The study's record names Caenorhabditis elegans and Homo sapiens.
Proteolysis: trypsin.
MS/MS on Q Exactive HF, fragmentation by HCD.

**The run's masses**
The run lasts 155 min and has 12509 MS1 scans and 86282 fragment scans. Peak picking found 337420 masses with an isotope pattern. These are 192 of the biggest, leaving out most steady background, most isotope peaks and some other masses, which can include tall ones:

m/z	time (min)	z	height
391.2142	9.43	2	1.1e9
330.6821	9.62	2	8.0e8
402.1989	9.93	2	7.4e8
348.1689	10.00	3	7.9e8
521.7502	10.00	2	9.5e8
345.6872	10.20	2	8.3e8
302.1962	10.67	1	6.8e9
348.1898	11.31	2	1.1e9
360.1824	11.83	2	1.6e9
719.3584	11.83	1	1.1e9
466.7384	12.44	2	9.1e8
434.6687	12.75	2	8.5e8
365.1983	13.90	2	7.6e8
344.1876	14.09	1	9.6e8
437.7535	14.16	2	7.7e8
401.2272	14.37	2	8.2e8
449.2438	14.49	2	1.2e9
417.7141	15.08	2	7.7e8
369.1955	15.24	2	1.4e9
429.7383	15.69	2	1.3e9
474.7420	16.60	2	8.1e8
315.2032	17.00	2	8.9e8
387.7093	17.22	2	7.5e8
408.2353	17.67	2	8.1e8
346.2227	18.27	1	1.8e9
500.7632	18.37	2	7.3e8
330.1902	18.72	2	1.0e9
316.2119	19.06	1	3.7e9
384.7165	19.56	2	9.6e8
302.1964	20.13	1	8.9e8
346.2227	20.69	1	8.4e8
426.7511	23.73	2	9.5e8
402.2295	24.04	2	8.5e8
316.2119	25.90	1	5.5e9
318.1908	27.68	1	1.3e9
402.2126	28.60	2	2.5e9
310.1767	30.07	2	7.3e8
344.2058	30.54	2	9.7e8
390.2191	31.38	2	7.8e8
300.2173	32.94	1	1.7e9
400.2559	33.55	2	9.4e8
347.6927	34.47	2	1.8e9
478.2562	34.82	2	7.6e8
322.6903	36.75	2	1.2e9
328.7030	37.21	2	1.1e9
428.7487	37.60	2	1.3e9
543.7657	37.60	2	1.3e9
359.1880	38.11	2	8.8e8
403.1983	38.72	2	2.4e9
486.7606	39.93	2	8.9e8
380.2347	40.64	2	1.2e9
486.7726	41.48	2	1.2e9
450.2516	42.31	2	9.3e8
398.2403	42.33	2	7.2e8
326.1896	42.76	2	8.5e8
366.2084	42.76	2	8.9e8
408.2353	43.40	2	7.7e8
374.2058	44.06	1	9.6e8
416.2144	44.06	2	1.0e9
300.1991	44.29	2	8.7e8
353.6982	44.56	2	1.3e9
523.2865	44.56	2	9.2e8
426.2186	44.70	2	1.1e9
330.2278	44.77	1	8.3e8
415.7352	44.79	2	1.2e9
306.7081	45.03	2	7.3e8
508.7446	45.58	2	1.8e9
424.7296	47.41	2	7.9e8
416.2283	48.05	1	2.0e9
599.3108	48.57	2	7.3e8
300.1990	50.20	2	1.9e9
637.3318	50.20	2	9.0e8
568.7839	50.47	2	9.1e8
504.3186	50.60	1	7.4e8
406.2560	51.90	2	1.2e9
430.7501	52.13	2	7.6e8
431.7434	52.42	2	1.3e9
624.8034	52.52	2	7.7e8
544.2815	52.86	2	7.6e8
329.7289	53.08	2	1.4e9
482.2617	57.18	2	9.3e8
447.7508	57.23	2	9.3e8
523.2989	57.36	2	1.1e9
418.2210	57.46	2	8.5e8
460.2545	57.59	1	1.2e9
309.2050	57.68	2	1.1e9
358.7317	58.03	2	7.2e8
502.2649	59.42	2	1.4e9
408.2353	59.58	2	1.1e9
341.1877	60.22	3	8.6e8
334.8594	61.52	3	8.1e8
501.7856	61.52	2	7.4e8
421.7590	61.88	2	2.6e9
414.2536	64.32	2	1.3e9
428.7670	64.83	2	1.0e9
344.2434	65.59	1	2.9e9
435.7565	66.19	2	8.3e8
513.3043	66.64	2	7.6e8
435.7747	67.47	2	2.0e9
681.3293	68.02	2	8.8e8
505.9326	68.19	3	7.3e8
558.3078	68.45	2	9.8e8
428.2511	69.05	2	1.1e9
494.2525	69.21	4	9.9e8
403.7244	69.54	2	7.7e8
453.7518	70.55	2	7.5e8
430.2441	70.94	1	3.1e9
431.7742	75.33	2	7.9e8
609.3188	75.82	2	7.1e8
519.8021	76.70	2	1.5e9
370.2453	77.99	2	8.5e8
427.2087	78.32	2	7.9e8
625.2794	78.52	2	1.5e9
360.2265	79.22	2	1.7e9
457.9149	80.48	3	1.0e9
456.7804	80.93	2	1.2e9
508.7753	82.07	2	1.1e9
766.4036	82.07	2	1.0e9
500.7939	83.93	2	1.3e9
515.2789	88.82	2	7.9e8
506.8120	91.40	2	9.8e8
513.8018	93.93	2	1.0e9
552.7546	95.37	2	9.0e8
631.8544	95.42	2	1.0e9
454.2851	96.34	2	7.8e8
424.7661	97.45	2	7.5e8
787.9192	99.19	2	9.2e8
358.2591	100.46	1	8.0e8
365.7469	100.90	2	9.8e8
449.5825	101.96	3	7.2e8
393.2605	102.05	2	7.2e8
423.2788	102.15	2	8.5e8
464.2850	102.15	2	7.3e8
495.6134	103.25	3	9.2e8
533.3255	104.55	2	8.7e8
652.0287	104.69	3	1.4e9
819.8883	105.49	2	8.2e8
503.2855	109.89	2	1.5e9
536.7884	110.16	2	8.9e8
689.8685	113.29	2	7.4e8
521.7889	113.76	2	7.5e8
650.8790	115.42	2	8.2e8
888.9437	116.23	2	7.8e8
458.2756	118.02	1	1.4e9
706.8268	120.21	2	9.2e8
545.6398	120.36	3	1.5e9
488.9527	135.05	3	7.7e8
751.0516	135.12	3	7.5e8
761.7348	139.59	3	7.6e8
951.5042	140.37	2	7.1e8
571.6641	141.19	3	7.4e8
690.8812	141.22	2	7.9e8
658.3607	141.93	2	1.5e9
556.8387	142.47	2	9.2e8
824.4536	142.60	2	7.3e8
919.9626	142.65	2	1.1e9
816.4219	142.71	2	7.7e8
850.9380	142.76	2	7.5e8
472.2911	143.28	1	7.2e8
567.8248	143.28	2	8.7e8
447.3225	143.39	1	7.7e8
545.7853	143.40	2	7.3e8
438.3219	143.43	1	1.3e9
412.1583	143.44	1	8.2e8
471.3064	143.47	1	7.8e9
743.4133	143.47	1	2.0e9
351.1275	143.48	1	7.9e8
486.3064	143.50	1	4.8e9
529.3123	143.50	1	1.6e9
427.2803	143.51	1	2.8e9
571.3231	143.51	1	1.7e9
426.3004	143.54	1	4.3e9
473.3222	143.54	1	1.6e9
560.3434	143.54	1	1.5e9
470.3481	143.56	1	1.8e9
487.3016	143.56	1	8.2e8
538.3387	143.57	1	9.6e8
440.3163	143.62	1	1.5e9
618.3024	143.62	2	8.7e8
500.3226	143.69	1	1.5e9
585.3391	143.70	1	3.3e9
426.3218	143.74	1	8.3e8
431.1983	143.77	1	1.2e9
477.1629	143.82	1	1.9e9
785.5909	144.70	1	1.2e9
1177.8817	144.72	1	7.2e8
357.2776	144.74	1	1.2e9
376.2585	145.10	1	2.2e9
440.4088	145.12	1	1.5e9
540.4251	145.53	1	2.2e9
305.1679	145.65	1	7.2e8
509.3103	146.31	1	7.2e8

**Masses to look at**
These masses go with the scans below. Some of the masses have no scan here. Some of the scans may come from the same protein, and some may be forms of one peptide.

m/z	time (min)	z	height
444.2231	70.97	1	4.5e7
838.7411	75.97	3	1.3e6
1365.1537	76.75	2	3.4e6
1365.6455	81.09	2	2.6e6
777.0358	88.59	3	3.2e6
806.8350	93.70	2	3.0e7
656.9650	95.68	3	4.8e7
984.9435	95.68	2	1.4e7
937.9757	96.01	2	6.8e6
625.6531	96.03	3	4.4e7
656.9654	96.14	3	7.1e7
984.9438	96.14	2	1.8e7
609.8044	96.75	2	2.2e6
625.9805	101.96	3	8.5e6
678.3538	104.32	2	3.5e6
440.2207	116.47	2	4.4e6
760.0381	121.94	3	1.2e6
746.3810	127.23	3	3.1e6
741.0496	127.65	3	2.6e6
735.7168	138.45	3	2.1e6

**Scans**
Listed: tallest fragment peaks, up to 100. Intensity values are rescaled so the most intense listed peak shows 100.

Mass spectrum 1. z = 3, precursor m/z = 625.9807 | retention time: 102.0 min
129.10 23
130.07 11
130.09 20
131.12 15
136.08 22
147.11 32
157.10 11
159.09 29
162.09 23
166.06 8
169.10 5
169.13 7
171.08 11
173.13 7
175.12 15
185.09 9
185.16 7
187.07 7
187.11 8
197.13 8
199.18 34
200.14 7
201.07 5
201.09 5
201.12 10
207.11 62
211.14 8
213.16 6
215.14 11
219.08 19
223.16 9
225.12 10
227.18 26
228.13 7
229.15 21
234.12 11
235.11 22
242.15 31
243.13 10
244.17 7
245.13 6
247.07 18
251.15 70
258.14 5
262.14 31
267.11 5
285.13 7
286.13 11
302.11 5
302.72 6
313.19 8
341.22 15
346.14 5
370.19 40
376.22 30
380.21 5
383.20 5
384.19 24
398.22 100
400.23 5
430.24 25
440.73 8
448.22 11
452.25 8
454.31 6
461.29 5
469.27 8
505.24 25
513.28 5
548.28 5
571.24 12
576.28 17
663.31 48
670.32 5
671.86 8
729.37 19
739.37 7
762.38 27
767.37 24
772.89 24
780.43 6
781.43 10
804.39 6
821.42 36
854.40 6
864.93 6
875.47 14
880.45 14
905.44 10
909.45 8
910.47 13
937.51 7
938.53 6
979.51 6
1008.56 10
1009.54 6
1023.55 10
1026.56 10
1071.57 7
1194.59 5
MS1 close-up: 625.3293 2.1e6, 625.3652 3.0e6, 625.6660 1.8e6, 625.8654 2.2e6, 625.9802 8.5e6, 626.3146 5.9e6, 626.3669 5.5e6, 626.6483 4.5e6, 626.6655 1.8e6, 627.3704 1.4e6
Peak annotations: y1-H2O 129.10 | y1-NH3 130.09 | y1 147.11 | imm. W 159.09 | a2 207.11 | b2 235.11 | internal VSA 258.14 | y2 262.14 | y3 448.22 | y4 505.24 | y5 576.28 | y6 663.31 | y12++ 671.86 | y13++ 729.37 | y7 762.38 | y14++ 772.89 | y15++ 821.42 | y16++ 864.93 | y8 875.47 | y10 1071.57
Likeliest peptide: FSPSN(+0.98)RDPVIVSAGWDK (prob. 98%)
Protein: Small ribosomal subunit protein RACK1 (rack-1, Q21215)

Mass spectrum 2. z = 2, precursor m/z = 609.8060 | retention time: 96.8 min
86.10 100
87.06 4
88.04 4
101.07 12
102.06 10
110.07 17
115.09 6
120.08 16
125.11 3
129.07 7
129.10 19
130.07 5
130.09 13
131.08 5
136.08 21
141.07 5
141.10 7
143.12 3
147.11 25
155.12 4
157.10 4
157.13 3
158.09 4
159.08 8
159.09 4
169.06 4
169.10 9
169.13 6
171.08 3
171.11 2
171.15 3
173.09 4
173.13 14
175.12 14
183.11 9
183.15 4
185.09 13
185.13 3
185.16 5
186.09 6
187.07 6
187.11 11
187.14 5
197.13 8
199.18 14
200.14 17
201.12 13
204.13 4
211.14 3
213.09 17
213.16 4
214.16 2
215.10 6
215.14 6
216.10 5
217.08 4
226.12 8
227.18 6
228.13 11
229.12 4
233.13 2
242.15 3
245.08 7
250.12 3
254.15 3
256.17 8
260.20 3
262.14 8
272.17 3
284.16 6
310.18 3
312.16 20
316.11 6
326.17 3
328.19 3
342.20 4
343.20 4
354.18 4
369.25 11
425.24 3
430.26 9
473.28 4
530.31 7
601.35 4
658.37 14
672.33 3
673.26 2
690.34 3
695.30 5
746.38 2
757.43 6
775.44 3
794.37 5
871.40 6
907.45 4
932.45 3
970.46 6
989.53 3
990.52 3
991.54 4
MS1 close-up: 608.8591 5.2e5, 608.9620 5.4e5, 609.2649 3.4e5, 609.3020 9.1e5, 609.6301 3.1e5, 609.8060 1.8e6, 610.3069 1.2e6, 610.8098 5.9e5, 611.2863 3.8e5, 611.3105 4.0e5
Peak annotations: imm. L/I 86.10 | a1 88.04 | y1-H2O 129.10 | y1-NH3 130.09 | y1 147.11 | imm. W 159.09 | a2 185.09 | b2 213.09 | internal SAG 216.10 | y2 262.14 | a3 284.16 | b3 312.16 | b4 425.24 | y6 695.30 | y7 794.37 | y8 907.45
Likeliest peptide: DPVIVSAGW(+31.99)DK (prob. 85%)
Protein: Small ribosomal subunit protein RACK1 (rack-1, Q21215)

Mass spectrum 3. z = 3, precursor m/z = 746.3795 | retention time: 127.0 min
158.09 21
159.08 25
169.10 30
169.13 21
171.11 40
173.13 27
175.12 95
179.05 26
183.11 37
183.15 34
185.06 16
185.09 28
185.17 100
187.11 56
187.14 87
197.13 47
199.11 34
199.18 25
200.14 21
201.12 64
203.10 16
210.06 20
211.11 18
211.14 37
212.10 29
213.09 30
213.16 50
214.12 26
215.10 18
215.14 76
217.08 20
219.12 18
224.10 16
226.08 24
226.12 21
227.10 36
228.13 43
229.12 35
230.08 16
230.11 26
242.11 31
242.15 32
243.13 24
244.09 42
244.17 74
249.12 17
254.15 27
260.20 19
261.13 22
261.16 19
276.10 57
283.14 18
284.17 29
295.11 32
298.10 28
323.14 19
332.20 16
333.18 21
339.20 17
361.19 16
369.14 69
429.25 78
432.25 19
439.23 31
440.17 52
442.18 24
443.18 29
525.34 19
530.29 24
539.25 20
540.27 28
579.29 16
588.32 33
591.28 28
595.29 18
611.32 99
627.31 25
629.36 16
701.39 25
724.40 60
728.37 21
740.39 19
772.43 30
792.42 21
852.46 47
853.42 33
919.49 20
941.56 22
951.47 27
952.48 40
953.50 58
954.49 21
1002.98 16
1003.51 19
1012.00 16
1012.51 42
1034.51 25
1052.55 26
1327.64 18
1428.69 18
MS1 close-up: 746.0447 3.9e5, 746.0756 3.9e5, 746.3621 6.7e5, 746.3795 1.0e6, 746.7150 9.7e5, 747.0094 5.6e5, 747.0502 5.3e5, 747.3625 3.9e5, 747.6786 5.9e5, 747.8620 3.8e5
Peak annotations: y1-NH3 158.09 | y1 175.12 | a2 187.14 | b2-H2O 197.13 | b2 215.14 | a3 244.17 | b3-H2O 254.15 | y3 439.23 | y4 540.27 | y5 611.32 | y10-NH3++ 627.31 | y6 724.40 | y7 852.46 | y8 953.50 | y18-H2O++ 1002.98 | y18++ 1012.00 | y12 1428.69
Likeliest peptide: LTGTLEGHTGW(+31.99)VTQIATYTR (prob. 80%)
Protein: Small ribosomal subunit protein RACK1 (rack-1, Q21215), if the peptide is right

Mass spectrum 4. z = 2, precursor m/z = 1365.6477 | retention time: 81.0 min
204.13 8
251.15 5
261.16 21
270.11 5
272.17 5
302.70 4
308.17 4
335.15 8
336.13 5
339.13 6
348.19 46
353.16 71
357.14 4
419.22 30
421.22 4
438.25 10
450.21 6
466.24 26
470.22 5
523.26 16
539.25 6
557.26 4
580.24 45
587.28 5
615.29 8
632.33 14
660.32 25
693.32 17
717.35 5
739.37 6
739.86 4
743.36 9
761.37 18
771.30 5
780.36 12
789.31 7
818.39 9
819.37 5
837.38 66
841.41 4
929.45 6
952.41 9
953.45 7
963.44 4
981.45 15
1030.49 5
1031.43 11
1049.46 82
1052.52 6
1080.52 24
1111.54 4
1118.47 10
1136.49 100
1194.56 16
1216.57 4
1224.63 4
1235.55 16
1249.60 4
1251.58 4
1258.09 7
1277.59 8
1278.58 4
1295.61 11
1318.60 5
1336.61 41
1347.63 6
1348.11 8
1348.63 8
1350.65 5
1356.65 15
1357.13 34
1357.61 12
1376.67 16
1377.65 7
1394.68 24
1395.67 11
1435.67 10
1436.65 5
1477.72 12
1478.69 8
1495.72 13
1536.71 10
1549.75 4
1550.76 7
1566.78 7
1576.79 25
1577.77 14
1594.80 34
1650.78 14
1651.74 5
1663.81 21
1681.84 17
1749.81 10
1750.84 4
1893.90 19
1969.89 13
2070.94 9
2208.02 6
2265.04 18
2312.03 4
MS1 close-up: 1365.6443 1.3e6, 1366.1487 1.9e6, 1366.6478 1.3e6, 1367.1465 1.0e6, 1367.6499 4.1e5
Peak annotations: -
Likeliest peptide: none found

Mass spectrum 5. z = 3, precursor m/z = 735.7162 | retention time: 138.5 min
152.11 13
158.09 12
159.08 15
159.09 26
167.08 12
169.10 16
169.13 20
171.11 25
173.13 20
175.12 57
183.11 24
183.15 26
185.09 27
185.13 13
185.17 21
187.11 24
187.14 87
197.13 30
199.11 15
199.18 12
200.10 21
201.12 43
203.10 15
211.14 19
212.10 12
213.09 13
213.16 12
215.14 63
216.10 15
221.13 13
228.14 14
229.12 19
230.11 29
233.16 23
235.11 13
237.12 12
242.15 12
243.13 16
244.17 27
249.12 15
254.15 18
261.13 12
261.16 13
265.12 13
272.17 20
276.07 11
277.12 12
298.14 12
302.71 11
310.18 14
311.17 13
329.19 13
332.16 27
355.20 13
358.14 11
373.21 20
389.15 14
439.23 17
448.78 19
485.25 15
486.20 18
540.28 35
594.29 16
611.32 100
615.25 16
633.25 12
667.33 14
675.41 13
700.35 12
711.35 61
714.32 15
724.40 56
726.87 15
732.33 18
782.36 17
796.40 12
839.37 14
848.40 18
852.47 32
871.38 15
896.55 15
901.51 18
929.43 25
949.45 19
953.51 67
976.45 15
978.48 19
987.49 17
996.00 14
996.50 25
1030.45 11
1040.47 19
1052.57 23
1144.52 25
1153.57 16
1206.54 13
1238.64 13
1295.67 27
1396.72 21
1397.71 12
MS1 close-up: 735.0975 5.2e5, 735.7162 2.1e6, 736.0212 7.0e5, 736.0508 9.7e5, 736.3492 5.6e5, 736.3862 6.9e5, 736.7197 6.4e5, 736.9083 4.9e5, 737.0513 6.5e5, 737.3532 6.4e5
Peak annotations: y1-NH3 158.09 | imm. W 159.09 | y1 175.12 | a2 187.14 | b2-H2O 197.13 | b2 215.14 | a3 244.17 | b3-H2O 254.15 | b4-H2O 355.20 | b4 373.21 | y3 439.23 | y4 540.28 | y5-NH3 594.29 | y5 611.32 | y6 724.40 | y7 852.47 | y8 953.51 | y18-NH3++ 987.49 | y18++ 996.00 | y18++ 13C 996.50 | y9 1052.57 | b11 1153.57 | y10 1238.64 | y11 1295.67 | y12 1396.72
Likeliest peptide: LTGTLEGHTGWVTQIATYTR (prob. 99%)
Protein: Small ribosomal subunit protein RACK1 (rack-1, Q21215)

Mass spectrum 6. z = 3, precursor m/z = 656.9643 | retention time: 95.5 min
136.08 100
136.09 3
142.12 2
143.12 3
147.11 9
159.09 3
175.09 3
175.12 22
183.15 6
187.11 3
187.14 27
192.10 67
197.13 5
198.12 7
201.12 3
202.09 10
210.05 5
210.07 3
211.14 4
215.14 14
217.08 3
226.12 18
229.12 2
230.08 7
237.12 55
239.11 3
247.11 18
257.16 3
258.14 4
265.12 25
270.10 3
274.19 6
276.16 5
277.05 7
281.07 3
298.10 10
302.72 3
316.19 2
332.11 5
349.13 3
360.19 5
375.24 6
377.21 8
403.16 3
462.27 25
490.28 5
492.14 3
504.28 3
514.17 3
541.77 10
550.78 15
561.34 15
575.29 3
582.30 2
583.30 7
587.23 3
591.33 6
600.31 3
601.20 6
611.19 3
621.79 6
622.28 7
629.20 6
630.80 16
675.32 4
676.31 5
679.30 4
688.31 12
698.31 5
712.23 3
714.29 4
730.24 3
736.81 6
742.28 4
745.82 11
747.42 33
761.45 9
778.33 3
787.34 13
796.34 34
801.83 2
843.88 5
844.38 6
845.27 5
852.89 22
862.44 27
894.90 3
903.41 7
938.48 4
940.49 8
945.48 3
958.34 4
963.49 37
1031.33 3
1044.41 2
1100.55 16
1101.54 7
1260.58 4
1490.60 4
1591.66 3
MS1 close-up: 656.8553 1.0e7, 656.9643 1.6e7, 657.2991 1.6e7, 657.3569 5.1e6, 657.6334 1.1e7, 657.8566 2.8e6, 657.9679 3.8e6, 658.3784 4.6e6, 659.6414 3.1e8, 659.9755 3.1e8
Peak annotations: imm. Y 136.08 | imm. W 159.09 | y1 175.12 | internal VS 187.11 | internal TI-CO 187.14 | internal TI-H2O 197.13 | internal TV 201.12 | internal TI 215.14 | internal TD 217.08 | a2 237.12 | internal HT 239.11 | b2-H2O 247.11 | y2-NH3 257.16 | b2 265.12 | internal C(+57.02)H-CO 270.10 | y2 274.19 | internal C(+57.02)H 298.10 | internal TIT 316.19 | internal TDD 332.11 | b3-H2O 360.19 | y3 375.24 | internal TDW 403.16 | y4 462.27 | internal DC(+57.02)HT 514.17 | y9-H2O++ 541.77 | y9++ 550.78 | y5 561.34 | y10-H2O++ 621.79 | y10-NH3++ 622.28 | y10++ 630.80 | y11-H2O++ 679.30 | y11++ 688.31 | y12-H2O++ 736.81 | y12++ 745.82 | y6 747.42 | y13-H2O++ 787.34 | y13++ 796.34 | y14-H2O++ 843.88 | y14-NH3++ 844.38 | y14++ 852.89 | y7 862.44 | y15-NH3++ 894.90 | y15++ 903.41 | y8-H2O 945.48 | y8 963.49 | y9 1100.55 | y10 1260.58 | y13 1591.66
Likeliest peptide: YTITDDC(+57.02)HTDWVSTVR (prob. 99%)
Protein: Small ribosomal subunit protein RACK1 (rack-1, Q21215)

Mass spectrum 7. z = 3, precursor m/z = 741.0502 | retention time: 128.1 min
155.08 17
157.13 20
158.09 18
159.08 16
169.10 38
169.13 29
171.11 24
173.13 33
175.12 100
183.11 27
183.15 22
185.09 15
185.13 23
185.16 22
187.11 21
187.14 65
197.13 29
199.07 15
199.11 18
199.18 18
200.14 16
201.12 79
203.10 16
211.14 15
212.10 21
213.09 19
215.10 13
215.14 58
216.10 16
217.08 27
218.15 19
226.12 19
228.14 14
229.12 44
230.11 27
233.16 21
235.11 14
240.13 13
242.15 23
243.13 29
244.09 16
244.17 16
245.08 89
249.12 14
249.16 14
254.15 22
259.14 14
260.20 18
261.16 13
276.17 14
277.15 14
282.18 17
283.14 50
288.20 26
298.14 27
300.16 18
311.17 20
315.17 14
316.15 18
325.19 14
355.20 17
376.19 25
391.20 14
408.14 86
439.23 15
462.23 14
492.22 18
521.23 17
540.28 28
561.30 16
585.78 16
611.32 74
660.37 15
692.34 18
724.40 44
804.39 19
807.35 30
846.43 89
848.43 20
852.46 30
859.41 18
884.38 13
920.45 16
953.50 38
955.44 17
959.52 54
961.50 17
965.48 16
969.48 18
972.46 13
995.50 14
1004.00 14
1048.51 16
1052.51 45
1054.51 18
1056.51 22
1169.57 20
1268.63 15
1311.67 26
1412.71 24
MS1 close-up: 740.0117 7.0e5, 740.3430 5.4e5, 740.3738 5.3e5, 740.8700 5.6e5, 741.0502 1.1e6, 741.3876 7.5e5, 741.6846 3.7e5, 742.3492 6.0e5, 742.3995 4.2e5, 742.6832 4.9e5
Against scan 5, this peptide measures about 16.00 Da heavier. Shared peaks include that scan's b2, y1, y3, y4, y5, y6, y7 and y8. Moved by the same mass, divided by the ion's charge: scan 5's b11 to 1169.57, y11 to 1311.67, y12 to 1412.71, y18++ to 1004.00.
Peak annotations: y1-NH3 158.09 | y1 175.12 | a2 187.14 | b2-H2O 197.13 | b2 215.14 | a3 244.17 | b3-H2O 254.15 | y2-NH3 259.14 | y2 276.17 | internal LEG 300.16 | b4-H2O 355.20 | y3 439.23 | y4 540.28 | y5 611.32 | y6 724.40 | y7 852.46 | y15-H2O++ 859.41 | y8 953.50 | y18-NH3++ 995.50 | y18++ 1004.00 | b11 1169.57 | b12 1268.63 | y11 1311.67 | y12 1412.71
Likeliest peptide: LTGTLEGHTGW(+15.99)VTQIATYTR (prob. 70%)
Protein: Small ribosomal subunit protein RACK1 (rack-1, Q21215), if the peptide is right

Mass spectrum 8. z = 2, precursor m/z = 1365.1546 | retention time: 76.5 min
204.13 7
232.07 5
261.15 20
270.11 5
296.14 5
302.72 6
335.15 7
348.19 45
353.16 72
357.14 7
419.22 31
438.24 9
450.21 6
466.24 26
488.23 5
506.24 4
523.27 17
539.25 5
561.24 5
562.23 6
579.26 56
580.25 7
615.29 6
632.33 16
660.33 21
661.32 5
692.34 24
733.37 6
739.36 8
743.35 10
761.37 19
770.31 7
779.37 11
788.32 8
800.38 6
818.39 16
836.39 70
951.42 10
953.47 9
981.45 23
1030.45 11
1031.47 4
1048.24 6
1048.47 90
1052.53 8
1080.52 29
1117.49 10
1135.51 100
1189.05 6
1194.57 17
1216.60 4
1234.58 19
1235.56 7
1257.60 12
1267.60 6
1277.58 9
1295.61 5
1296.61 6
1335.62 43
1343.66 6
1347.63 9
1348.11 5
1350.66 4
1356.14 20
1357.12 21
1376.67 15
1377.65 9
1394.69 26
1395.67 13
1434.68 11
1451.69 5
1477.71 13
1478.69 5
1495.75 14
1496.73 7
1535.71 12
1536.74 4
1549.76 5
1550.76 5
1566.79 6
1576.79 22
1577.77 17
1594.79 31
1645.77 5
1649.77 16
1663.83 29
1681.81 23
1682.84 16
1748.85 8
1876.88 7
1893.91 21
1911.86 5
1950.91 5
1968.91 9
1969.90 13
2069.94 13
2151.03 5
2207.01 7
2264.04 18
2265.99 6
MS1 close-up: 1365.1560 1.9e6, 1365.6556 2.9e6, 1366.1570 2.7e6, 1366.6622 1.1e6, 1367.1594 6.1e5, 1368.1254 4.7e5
Peak annotations: y2 204.13 | internal C(+57.02)A 232.07 | y3 261.15 | internal PDG 270.11 | internal GHT 296.14 | b3-H2O 335.15 | y4 348.19 | b3 353.16 | internal SPDG 357.14 | y5 419.22 | a4 438.24 | b4 466.24 | b5-NH3 506.24 | b5 523.27 | y6-H2O 561.24 | y6-NH3 562.23 | y6 579.26 | a6 632.33 | b6 660.33 | y7 692.34 | a7 733.37 | b14-H2O++ 739.36 | b7-H2O 743.35 | b7 761.37 | y8 779.37 | b8-H2O 800.38 | b8 818.39 | y9 836.39 | y10 951.42 | b9 981.45 | y11-H2O 1030.45 | y11 1048.47 | a10 1052.53 | b10 1080.52 | y12-H2O 1117.49 | y12 1135.51 | b11 1194.57 | y13 1234.58 | y25++ 1257.60 | b12-H2O 1277.58 | b12 1295.61 | b12 13C 1296.61 | y14 1335.62 | precursor-H2O++ 1356.14 | b13-H2O 1376.67 | b13-NH3 1377.65 | b13 1394.69 | y15 1434.68 | b14-H2O 1477.71 | b14-NH3 1478.69 | b14 1495.75 | y16 1535.71 | b15-H2O 1576.79 | b15-NH3 1577.77 | b15 1594.79 | y17 1649.77 | b16-H2O 1663.83 | b16 1681.81 | y18 1748.85 | b18-NH3 1876.88 | b18 1893.91 | b19 1950.91 | y20 1968.91 | y20 13C 1969.90 | y21 2069.94 | b21 2151.03 | y22 2207.01 | y23 2264.04
Likeliest peptide: TNHIGHTGYVNTVTVSPDGSLC(+57.02)ASGGK (prob. 99%)
Protein: Small ribosomal subunit protein RACK1 (rack-1, Q21215)

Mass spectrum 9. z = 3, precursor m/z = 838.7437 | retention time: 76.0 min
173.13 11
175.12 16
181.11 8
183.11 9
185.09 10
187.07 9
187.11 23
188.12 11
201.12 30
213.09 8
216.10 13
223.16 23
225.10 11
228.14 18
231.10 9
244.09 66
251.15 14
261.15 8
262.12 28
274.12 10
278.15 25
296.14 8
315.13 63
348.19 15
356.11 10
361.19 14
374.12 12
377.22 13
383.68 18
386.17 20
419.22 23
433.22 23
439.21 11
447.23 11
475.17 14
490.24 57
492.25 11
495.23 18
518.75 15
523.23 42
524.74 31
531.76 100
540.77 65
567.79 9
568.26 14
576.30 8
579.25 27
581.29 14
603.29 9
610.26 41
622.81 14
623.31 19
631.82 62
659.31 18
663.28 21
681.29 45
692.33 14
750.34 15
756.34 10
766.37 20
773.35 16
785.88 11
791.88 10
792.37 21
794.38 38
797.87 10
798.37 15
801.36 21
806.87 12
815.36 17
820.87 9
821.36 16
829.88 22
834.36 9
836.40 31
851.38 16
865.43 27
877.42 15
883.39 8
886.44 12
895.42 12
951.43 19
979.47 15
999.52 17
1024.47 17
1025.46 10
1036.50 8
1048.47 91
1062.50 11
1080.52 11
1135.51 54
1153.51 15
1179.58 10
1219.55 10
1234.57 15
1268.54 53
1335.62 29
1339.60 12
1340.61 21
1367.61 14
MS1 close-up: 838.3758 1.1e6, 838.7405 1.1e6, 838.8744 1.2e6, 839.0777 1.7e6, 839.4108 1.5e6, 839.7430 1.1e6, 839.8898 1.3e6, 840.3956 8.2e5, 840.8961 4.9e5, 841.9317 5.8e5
Against scan 8, this peptide measures about 215.09 Da lighter. The peaks in common include that scan's y6, y7, y9, y10, y11, y12, y13 and y14. Moved by the same mass: that scan's b4 to 251.15 (b2 here), b9 to 766.37 (b7 here), b10 to 865.43 (b8 here), b11 to 979.47 (b9 here), b12 to 1080.52 (b10 here).
Peak annotations: internal TV-CO 173.13 | internal TV-H2O 183.11 | internal SP 185.09 | y2-NH3 187.11 | internal TV 201.12 | internal PD 213.09 | internal NT 216.10 | a2 223.16 | b2 251.15 | y3 261.15 | internal LC(+57.02) 274.12 | internal GHT 296.14 | y4 348.19 | b7++ 383.68 | y5 419.22 | b8++ 433.22 | b9++ 490.24 | y11++ 524.74 | b10-H2O++ 531.76 | b10++ 540.77 | y12++ 568.26 | y6 579.25 | b11-H2O++ 581.29 | b12-H2O++ 631.82 | y14-H2O++ 659.31 | y7 692.33 | b7 766.37 | y9 836.40 | b8 865.43 | y10 951.43 | b9 979.47 | y11 1048.47 | b10-H2O 1062.50 | b10 1080.52 | y12 1135.51 | b11 1179.58 | y13 1234.57 | y14 1335.62
Likeliest peptide: HIGHTGYVNTVTVSPDGSLC(+57.02)ASGGK (prob. 99%)
Protein: Small ribosomal subunit protein RACK1 (rack-1, Q21215)

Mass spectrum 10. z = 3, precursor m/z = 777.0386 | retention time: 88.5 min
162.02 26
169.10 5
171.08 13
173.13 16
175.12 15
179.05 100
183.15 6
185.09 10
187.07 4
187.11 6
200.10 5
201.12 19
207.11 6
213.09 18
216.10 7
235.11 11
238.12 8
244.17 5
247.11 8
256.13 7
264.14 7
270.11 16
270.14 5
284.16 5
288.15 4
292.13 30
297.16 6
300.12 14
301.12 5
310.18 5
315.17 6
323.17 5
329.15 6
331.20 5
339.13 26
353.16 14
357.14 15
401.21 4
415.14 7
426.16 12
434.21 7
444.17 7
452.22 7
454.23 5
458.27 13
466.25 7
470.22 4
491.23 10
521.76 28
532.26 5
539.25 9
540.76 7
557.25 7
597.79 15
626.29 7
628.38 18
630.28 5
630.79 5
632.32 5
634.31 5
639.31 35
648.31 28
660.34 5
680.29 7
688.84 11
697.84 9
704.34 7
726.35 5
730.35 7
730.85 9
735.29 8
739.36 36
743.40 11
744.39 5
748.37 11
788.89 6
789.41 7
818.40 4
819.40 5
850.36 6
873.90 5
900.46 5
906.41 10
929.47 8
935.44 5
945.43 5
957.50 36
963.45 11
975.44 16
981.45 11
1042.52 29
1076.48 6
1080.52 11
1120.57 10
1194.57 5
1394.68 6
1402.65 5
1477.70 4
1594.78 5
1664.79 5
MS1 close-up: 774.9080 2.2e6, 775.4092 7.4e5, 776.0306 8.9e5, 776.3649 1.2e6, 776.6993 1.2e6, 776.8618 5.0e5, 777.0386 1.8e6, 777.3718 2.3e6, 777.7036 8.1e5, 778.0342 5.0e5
Compared with scan 8, this peptide measures about 400.20 Da lighter. Shared peaks include scan 8's b3, b4, b8, b9, b10, b11, b13 and b15. Shifted by that mass: scan 8's y6 to 179.05 (y1 here), y7 to 292.13 (y2 here), y12 to 735.29 (y7 here).
Peak annotations: y1 179.05 | b2 216.10 | internal PDG 270.11 | internal TVS-H2O 270.14 | internal VSP 284.16 | internal TVS 288.15 | y2 292.13 | internal VNT-H2O 297.16 | internal SPD 300.12 | internal VNT 315.17 | b3 353.16 | internal SPDG 357.14 | internal GYVN 434.21 | b4 466.25 | internal PDGSL 470.22 | b9++ 491.23 | b10-NH3++ 532.26 | b10++ 540.76 | b11++ 597.79 | b12-H2O++ 639.31 | b12++ 648.31 | b13-H2O++ 688.84 | b13++ 697.84 | y7 735.29 | b14-H2O++ 739.36 | b14++ 748.37 | b15-H2O++ 788.89 | b8 818.40 | b8 13C 819.40 | b9-H2O 963.45 | b9 981.45 | b10 1080.52 | b11 1194.57 | b13 1394.68 | b14-H2O 1477.70 | b15 1594.78 | b16-NH3 1664.79
Likeliest peptide: TNHIGHTGYVNTVTVSPDGSLC(+57.02) (prob. 99%)
Protein: Small ribosomal subunit protein RACK1 (rack-1, Q21215)

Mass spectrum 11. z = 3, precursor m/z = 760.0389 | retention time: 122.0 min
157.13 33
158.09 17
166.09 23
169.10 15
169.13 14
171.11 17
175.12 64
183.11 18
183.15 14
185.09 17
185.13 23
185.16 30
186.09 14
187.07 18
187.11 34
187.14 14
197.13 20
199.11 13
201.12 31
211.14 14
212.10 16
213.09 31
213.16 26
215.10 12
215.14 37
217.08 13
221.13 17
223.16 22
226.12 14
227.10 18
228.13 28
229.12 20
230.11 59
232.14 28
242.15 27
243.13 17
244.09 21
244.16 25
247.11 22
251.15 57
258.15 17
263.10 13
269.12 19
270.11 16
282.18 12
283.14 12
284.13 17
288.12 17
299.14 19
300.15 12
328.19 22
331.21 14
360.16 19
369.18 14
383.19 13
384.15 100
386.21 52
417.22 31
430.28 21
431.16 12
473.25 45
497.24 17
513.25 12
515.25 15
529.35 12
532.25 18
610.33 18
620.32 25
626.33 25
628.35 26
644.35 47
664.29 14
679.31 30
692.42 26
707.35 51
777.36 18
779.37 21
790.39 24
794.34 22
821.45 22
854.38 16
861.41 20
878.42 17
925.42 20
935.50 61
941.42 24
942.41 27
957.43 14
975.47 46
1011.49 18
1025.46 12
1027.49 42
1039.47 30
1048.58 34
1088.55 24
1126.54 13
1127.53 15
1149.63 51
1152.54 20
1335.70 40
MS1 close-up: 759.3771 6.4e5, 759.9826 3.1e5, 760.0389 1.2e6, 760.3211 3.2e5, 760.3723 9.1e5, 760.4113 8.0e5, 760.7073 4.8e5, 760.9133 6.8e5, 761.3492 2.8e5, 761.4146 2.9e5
Peak annotations: y1-NH3 158.09 | y1 175.12 | a2 223.16 | b2 251.15 | y3-NH3 369.18 | y3 386.21 | y4 473.25 | b4-H2O 497.24 | b4 515.25 | b5-H2O 610.33 | y5 620.32 | b5 628.35 | y6 707.35 | y14++ 777.36 | y8 941.42 | y8 13C 942.41 | b9 1011.49
Likeliest peptide: HLYTLPGNDVINAM(+31.99)SFSPNR (prob. 90%)
Protein: Small ribosomal subunit protein RACK1 (rack-1, Q21215)

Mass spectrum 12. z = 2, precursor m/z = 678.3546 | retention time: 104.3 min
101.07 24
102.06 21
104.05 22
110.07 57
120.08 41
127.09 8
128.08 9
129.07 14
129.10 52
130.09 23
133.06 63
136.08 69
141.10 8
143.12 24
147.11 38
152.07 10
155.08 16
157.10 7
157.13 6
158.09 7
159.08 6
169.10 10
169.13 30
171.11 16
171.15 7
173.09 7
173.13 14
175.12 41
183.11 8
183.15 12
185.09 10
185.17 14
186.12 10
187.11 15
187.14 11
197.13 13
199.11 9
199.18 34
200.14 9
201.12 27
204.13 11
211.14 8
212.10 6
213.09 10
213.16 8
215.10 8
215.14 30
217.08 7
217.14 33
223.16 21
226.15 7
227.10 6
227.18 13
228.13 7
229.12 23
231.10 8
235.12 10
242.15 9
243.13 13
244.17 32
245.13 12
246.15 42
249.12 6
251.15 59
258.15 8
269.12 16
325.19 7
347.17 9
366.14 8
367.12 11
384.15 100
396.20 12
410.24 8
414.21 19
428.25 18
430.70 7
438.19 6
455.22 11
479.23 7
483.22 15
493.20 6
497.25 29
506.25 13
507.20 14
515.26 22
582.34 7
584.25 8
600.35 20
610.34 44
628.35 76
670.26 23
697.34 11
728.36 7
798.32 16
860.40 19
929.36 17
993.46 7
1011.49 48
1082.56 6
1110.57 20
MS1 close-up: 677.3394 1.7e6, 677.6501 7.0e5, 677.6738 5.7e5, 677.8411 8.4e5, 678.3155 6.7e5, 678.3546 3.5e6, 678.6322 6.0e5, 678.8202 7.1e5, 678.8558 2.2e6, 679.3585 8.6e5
Relative to scan 11, the neutral mass is about 922.40 Da lighter. The peaks in common include that scan's b2, b4, b5 and b9.
Peak annotations: imm. H 110.07 | y1 133.06 | imm. Y 136.08 | a2 223.16 | y2-H2O 228.13 | y2-NH3 229.12 | y2 246.15 | b2 251.15 | internal PGN 269.12 | internal PGND 384.15 | b3-H2O 396.20 | b3 414.21 | internal PGNDV 483.22 | b4-H2O 497.25 | b9++ 506.25 | b4 515.26 | a5 600.35 | b5-H2O 610.34 | b5 628.35 | y7 728.36 | b9 1011.49 | b10 1110.57
Likeliest peptide: HLYTLPGNDVIN (prob. 99%)
Protein: Small ribosomal subunit protein RACK1 (rack-1, Q21215)

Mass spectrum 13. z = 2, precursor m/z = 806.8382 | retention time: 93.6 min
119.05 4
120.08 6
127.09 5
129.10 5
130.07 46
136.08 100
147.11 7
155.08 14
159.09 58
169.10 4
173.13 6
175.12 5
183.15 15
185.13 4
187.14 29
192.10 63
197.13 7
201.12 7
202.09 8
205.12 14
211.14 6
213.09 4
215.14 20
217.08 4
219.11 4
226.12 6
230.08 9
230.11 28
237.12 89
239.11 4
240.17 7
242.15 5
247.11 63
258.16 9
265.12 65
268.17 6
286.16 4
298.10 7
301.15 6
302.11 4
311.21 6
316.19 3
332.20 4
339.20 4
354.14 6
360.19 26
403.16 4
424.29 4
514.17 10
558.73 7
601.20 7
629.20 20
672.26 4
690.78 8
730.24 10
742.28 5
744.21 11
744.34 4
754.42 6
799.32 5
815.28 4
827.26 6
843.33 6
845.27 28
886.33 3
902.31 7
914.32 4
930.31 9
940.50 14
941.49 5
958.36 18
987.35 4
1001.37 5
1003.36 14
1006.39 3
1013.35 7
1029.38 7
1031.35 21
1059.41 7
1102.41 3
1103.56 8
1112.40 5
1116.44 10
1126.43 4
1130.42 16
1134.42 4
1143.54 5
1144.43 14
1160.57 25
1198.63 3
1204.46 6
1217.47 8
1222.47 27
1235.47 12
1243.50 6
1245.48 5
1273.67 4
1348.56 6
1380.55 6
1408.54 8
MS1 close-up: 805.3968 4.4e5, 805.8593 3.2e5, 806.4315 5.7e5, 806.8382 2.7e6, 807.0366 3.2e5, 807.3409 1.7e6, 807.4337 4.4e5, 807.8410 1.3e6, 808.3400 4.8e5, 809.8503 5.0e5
Compared with scan 6, this peptide measures about 356.21 Da lighter. Shared peaks include that scan's b2. Moved by the same mass: scan 6's y9 to 744.34 (y6 here), y13 to 1235.47 (y10 here).
Peak annotations: imm. Y 136.08 | imm. W 159.09 | y2 205.12 | a2 237.12 | b2-H2O 247.11 | b2 265.12 | internal TIT 316.19 | internal HTD 354.14 | b3-H2O 360.19 | internal TDW 403.16 | internal DC(+57.02)HT 514.17 | y6 744.34 | y8-H2O 1001.37 | b8 1006.39 | y9 1134.42 | b10-H2O 1204.46 | y10-H2O 1217.47 | b10 1222.47 | y10 1235.47 | y11 1348.56 | a11 1380.55 | b11 1408.54
Likeliest peptide: YTITDDC(+57.02)HTDWVS (prob. 99%)
Protein: Small ribosomal subunit protein RACK1 (rack-1, Q21215)

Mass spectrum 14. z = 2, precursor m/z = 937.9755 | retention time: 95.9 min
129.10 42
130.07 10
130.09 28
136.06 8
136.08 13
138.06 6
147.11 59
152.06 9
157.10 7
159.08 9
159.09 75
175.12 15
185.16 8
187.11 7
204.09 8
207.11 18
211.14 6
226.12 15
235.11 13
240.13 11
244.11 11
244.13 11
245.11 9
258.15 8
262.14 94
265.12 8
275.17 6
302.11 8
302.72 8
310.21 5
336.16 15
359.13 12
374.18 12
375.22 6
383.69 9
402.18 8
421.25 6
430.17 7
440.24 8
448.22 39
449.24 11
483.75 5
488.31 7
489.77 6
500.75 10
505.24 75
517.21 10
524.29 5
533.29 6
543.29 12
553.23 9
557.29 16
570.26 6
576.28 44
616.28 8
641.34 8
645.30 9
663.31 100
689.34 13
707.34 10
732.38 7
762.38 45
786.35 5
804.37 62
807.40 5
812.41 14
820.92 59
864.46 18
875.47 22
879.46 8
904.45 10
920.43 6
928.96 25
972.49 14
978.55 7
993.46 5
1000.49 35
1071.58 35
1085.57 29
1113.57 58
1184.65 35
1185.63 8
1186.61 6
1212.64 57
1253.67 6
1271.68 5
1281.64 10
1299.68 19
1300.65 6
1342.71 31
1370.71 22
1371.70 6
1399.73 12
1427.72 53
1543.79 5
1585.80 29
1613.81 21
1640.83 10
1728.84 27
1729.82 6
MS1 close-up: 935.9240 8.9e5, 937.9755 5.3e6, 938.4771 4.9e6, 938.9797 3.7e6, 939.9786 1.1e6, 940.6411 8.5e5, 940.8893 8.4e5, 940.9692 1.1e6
Compared with scan 1, the neutral mass is about 0.98 Da lighter. Shared peaks include scan 1's y2, y3, y4, y5, y6, y7, y8 and y10. Moved by the same mass, divided by the ion's charge: that scan's y15++ to 820.92.
Peak annotations: y1-H2O 129.10 | y1-NH3 130.09 | y1 147.11 | internal SA 159.08 | imm. W 159.09 | internal VS 187.11 | a2 207.11 | b2 235.11 | internal VSA-H2O 240.13 | internal GW 244.11 | y2-H2O 244.13 | y2-NH3 245.11 | internal VSA 258.15 | y2 262.14 | internal WD 302.11 | internal PVI 310.21 | internal GWD 359.13 | internal SAGW 402.18 | internal AGWD 430.17 | y3 448.22 | b9++ 500.75 | y4 505.24 | b10++ 557.29 | y5 576.28 | b12-H2O++ 641.34 | y6-H2O 645.30 | y6 663.31 | b6 689.34 | y7 762.38 | b7-H2O 786.35 | b7 804.37 | y15-NH3++ 812.41 | y15++ 820.92 | y8 875.47 | precursor-H2O++ 928.96 | a9 972.49 | b9 1000.49 | y10 1071.58 | a10 1085.57 | b10 1113.57 | a11 1184.65 | y11 1186.61 | b11 1212.64 | a12 1271.68 | b12 1299.68 | y12 1342.71 | b13 1370.71 | a14 1399.73 | b14 1427.72 | y14 1543.79 | b15 1613.81 | y15 1640.83 | b16 1728.84
Likeliest peptide: FSPSNRDPVIVSAGWDK (prob. 99%)
Protein: Small ribosomal subunit protein RACK1 (rack-1, Q21215)

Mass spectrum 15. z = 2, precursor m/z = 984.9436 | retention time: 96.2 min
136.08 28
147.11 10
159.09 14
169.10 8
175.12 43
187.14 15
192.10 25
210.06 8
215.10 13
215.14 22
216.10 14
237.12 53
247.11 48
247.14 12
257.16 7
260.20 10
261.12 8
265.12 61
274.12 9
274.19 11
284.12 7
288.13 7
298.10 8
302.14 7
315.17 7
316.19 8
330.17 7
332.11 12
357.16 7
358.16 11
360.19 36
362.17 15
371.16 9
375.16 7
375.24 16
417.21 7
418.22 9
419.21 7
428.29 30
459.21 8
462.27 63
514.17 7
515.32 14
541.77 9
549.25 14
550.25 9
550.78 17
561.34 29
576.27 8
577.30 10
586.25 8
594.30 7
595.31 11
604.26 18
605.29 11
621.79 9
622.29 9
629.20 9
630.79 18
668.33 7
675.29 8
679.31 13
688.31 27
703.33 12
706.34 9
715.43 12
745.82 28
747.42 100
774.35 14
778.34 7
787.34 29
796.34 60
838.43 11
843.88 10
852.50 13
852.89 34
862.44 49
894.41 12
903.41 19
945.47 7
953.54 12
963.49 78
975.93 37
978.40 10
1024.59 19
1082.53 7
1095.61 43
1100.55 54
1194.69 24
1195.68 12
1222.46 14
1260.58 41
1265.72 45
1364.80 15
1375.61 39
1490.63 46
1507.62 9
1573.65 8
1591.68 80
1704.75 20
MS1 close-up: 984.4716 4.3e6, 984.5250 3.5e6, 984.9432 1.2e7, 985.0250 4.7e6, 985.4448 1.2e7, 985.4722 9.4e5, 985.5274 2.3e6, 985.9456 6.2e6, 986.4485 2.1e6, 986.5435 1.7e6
The same neutral mass as scan 6, at another charge. Recurring here: scan 6's y10, y10++, y11++, y12++, y13, y13++, y14++ and y15++.
Peak annotations: imm. Y 136.08 | imm. W 159.09 | y1 175.12 | internal TI-CO 187.14 | internal TI 215.14 | a2 237.12 | b2-H2O 247.11 | y2-NH3 257.16 | b2 265.12 | y2 274.19 | internal C(+57.02)H 298.10 | internal TIT 316.19 | internal TDD 332.11 | b3-H2O 360.19 | y3 375.24 | y4 462.27 | internal DC(+57.02)HT 514.17 | y9-H2O++ 541.77 | y9++ 550.78 | y5 561.34 | b5-H2O 576.27 | y10-H2O++ 621.79 | y10-H2O++ 13C 622.29 | y10++ 630.79 | y11-H2O++ 679.31 | y11++ 688.31 | y12++ 745.82 | y6 747.42 | y13-H2O++ 787.34 | y13++ 796.34 | y14-H2O++ 843.88 | y14++ 852.89 | y7 862.44 | y15-H2O++ 894.41 | y15++ 903.41 | y8 963.49 | precursor-H2O++ 975.93 | y9-H2O 1082.53 | y9 1100.55 | b10 1222.46 | y10 1260.58 | y11 1375.61 | y12 1490.63 | b12 1507.62 | y13 1591.68 | y14 1704.75
Likeliest peptide: YTITDDC(+57.02)HTDWVSTVR (prob. 99%)
Protein: Small ribosomal subunit protein RACK1 (rack-1, Q21215)

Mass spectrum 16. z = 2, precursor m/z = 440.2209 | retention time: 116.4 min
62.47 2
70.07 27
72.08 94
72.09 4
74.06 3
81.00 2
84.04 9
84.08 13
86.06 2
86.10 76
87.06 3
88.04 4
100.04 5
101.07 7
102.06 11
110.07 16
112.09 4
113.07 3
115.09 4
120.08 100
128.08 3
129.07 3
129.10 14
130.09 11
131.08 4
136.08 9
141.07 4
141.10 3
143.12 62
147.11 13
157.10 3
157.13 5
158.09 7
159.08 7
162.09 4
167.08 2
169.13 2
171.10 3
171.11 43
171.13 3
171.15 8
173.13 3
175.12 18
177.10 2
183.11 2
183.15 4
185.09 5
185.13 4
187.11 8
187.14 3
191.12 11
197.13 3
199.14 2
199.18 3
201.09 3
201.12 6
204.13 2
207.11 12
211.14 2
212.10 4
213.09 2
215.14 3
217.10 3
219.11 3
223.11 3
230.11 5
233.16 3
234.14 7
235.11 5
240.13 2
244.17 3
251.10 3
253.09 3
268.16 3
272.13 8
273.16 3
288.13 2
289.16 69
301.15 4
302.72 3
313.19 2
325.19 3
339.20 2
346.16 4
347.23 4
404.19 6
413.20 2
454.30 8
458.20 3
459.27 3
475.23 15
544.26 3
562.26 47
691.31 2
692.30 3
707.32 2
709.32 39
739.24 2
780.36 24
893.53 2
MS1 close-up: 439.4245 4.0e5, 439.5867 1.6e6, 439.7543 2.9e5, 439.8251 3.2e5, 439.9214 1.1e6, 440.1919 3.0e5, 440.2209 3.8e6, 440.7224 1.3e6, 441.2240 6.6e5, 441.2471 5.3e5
Peak annotations: imm. V 72.08 | imm. N 87.06 | imm. D 88.04 | imm. R-NH3 112.09 | imm. F 120.08 | internal SA-CO 131.08 | internal SA-H2O 141.07 | a2 143.12 | y1-NH3 158.09 | internal SA 159.08 | b2 171.11 | y1 175.12 | internal AF-CO 191.12 | internal FS-CO 207.11 | internal FS-H2O 217.10 | internal AF 219.11 | internal FS 235.11 | y2-NH3 272.13 | y2 289.16 | y6-H2O++ 346.16 | y3 404.19 | y4-NH3 458.20 | y4 475.23 | y5 562.26 | y6-NH3 692.30 | y6 709.32 | y7 780.36
Likeliest peptide: VAFSADNR (prob. 99%)
Protein: Small ribosomal subunit protein RACK1 (rack-1, Q21215)

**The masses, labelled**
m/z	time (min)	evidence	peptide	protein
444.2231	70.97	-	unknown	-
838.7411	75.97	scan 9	HIGHTGYVNTVTVSPDGSLC(+57.02)ASGGK	rack-1
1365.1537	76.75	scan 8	TNHIGHTGYVNTVTVSPDGSLC(+57.02)ASGGK	rack-1
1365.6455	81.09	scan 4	unknown	-
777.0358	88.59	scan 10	TNHIGHTGYVNTVTVSPDGSLC(+57.02)	rack-1
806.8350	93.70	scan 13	YTITDDC(+57.02)HTDWVS	rack-1
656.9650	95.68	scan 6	YTITDDC(+57.02)HTDWVSTVR	rack-1
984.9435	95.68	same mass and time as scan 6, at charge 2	YTITDDC(+57.02)HTDWVSTVR	rack-1
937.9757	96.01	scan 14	FSPSNRDPVIVSAGWDK	rack-1
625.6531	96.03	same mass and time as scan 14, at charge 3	FSPSNRDPVIVSAGWDK	rack-1
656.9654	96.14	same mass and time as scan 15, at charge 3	YTITDDC(+57.02)HTDWVSTVR	rack-1
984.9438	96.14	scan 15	YTITDDC(+57.02)HTDWVSTVR	rack-1
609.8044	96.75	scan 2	DPVIVSAGW(+31.99)DK	rack-1
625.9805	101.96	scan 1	FSPSN(+0.98)RDPVIVSAGWDK	rack-1
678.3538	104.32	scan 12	HLYTLPGNDVIN	rack-1
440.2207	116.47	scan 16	VAFSADNR	rack-1
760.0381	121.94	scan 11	HLYTLPGNDVINAM(+31.99)SFSPNR	rack-1
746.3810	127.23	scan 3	LTGTLEGHTGW(+31.99)VTQIATYTR (uncertain)	rack-1, if the peptide is right
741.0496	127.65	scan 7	LTGTLEGHTGW(+15.99)VTQIATYTR (uncertain)	rack-1, if the peptide is right
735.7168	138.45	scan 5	LTGTLEGHTGWVTQIATYTR	rack-1

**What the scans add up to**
- Scans 1, 2, 5, 6, 8, 9, 10, 11, 12, 13, 14, 15 and 16: 11 peptides of Small ribosomal subunit protein RACK1 (rack-1, Q21215). These scans cover residues 8-27, 117-124, 146-178, 192-218 and 232-251 of its 325 residues. Scans 3 and 7 may belong here too.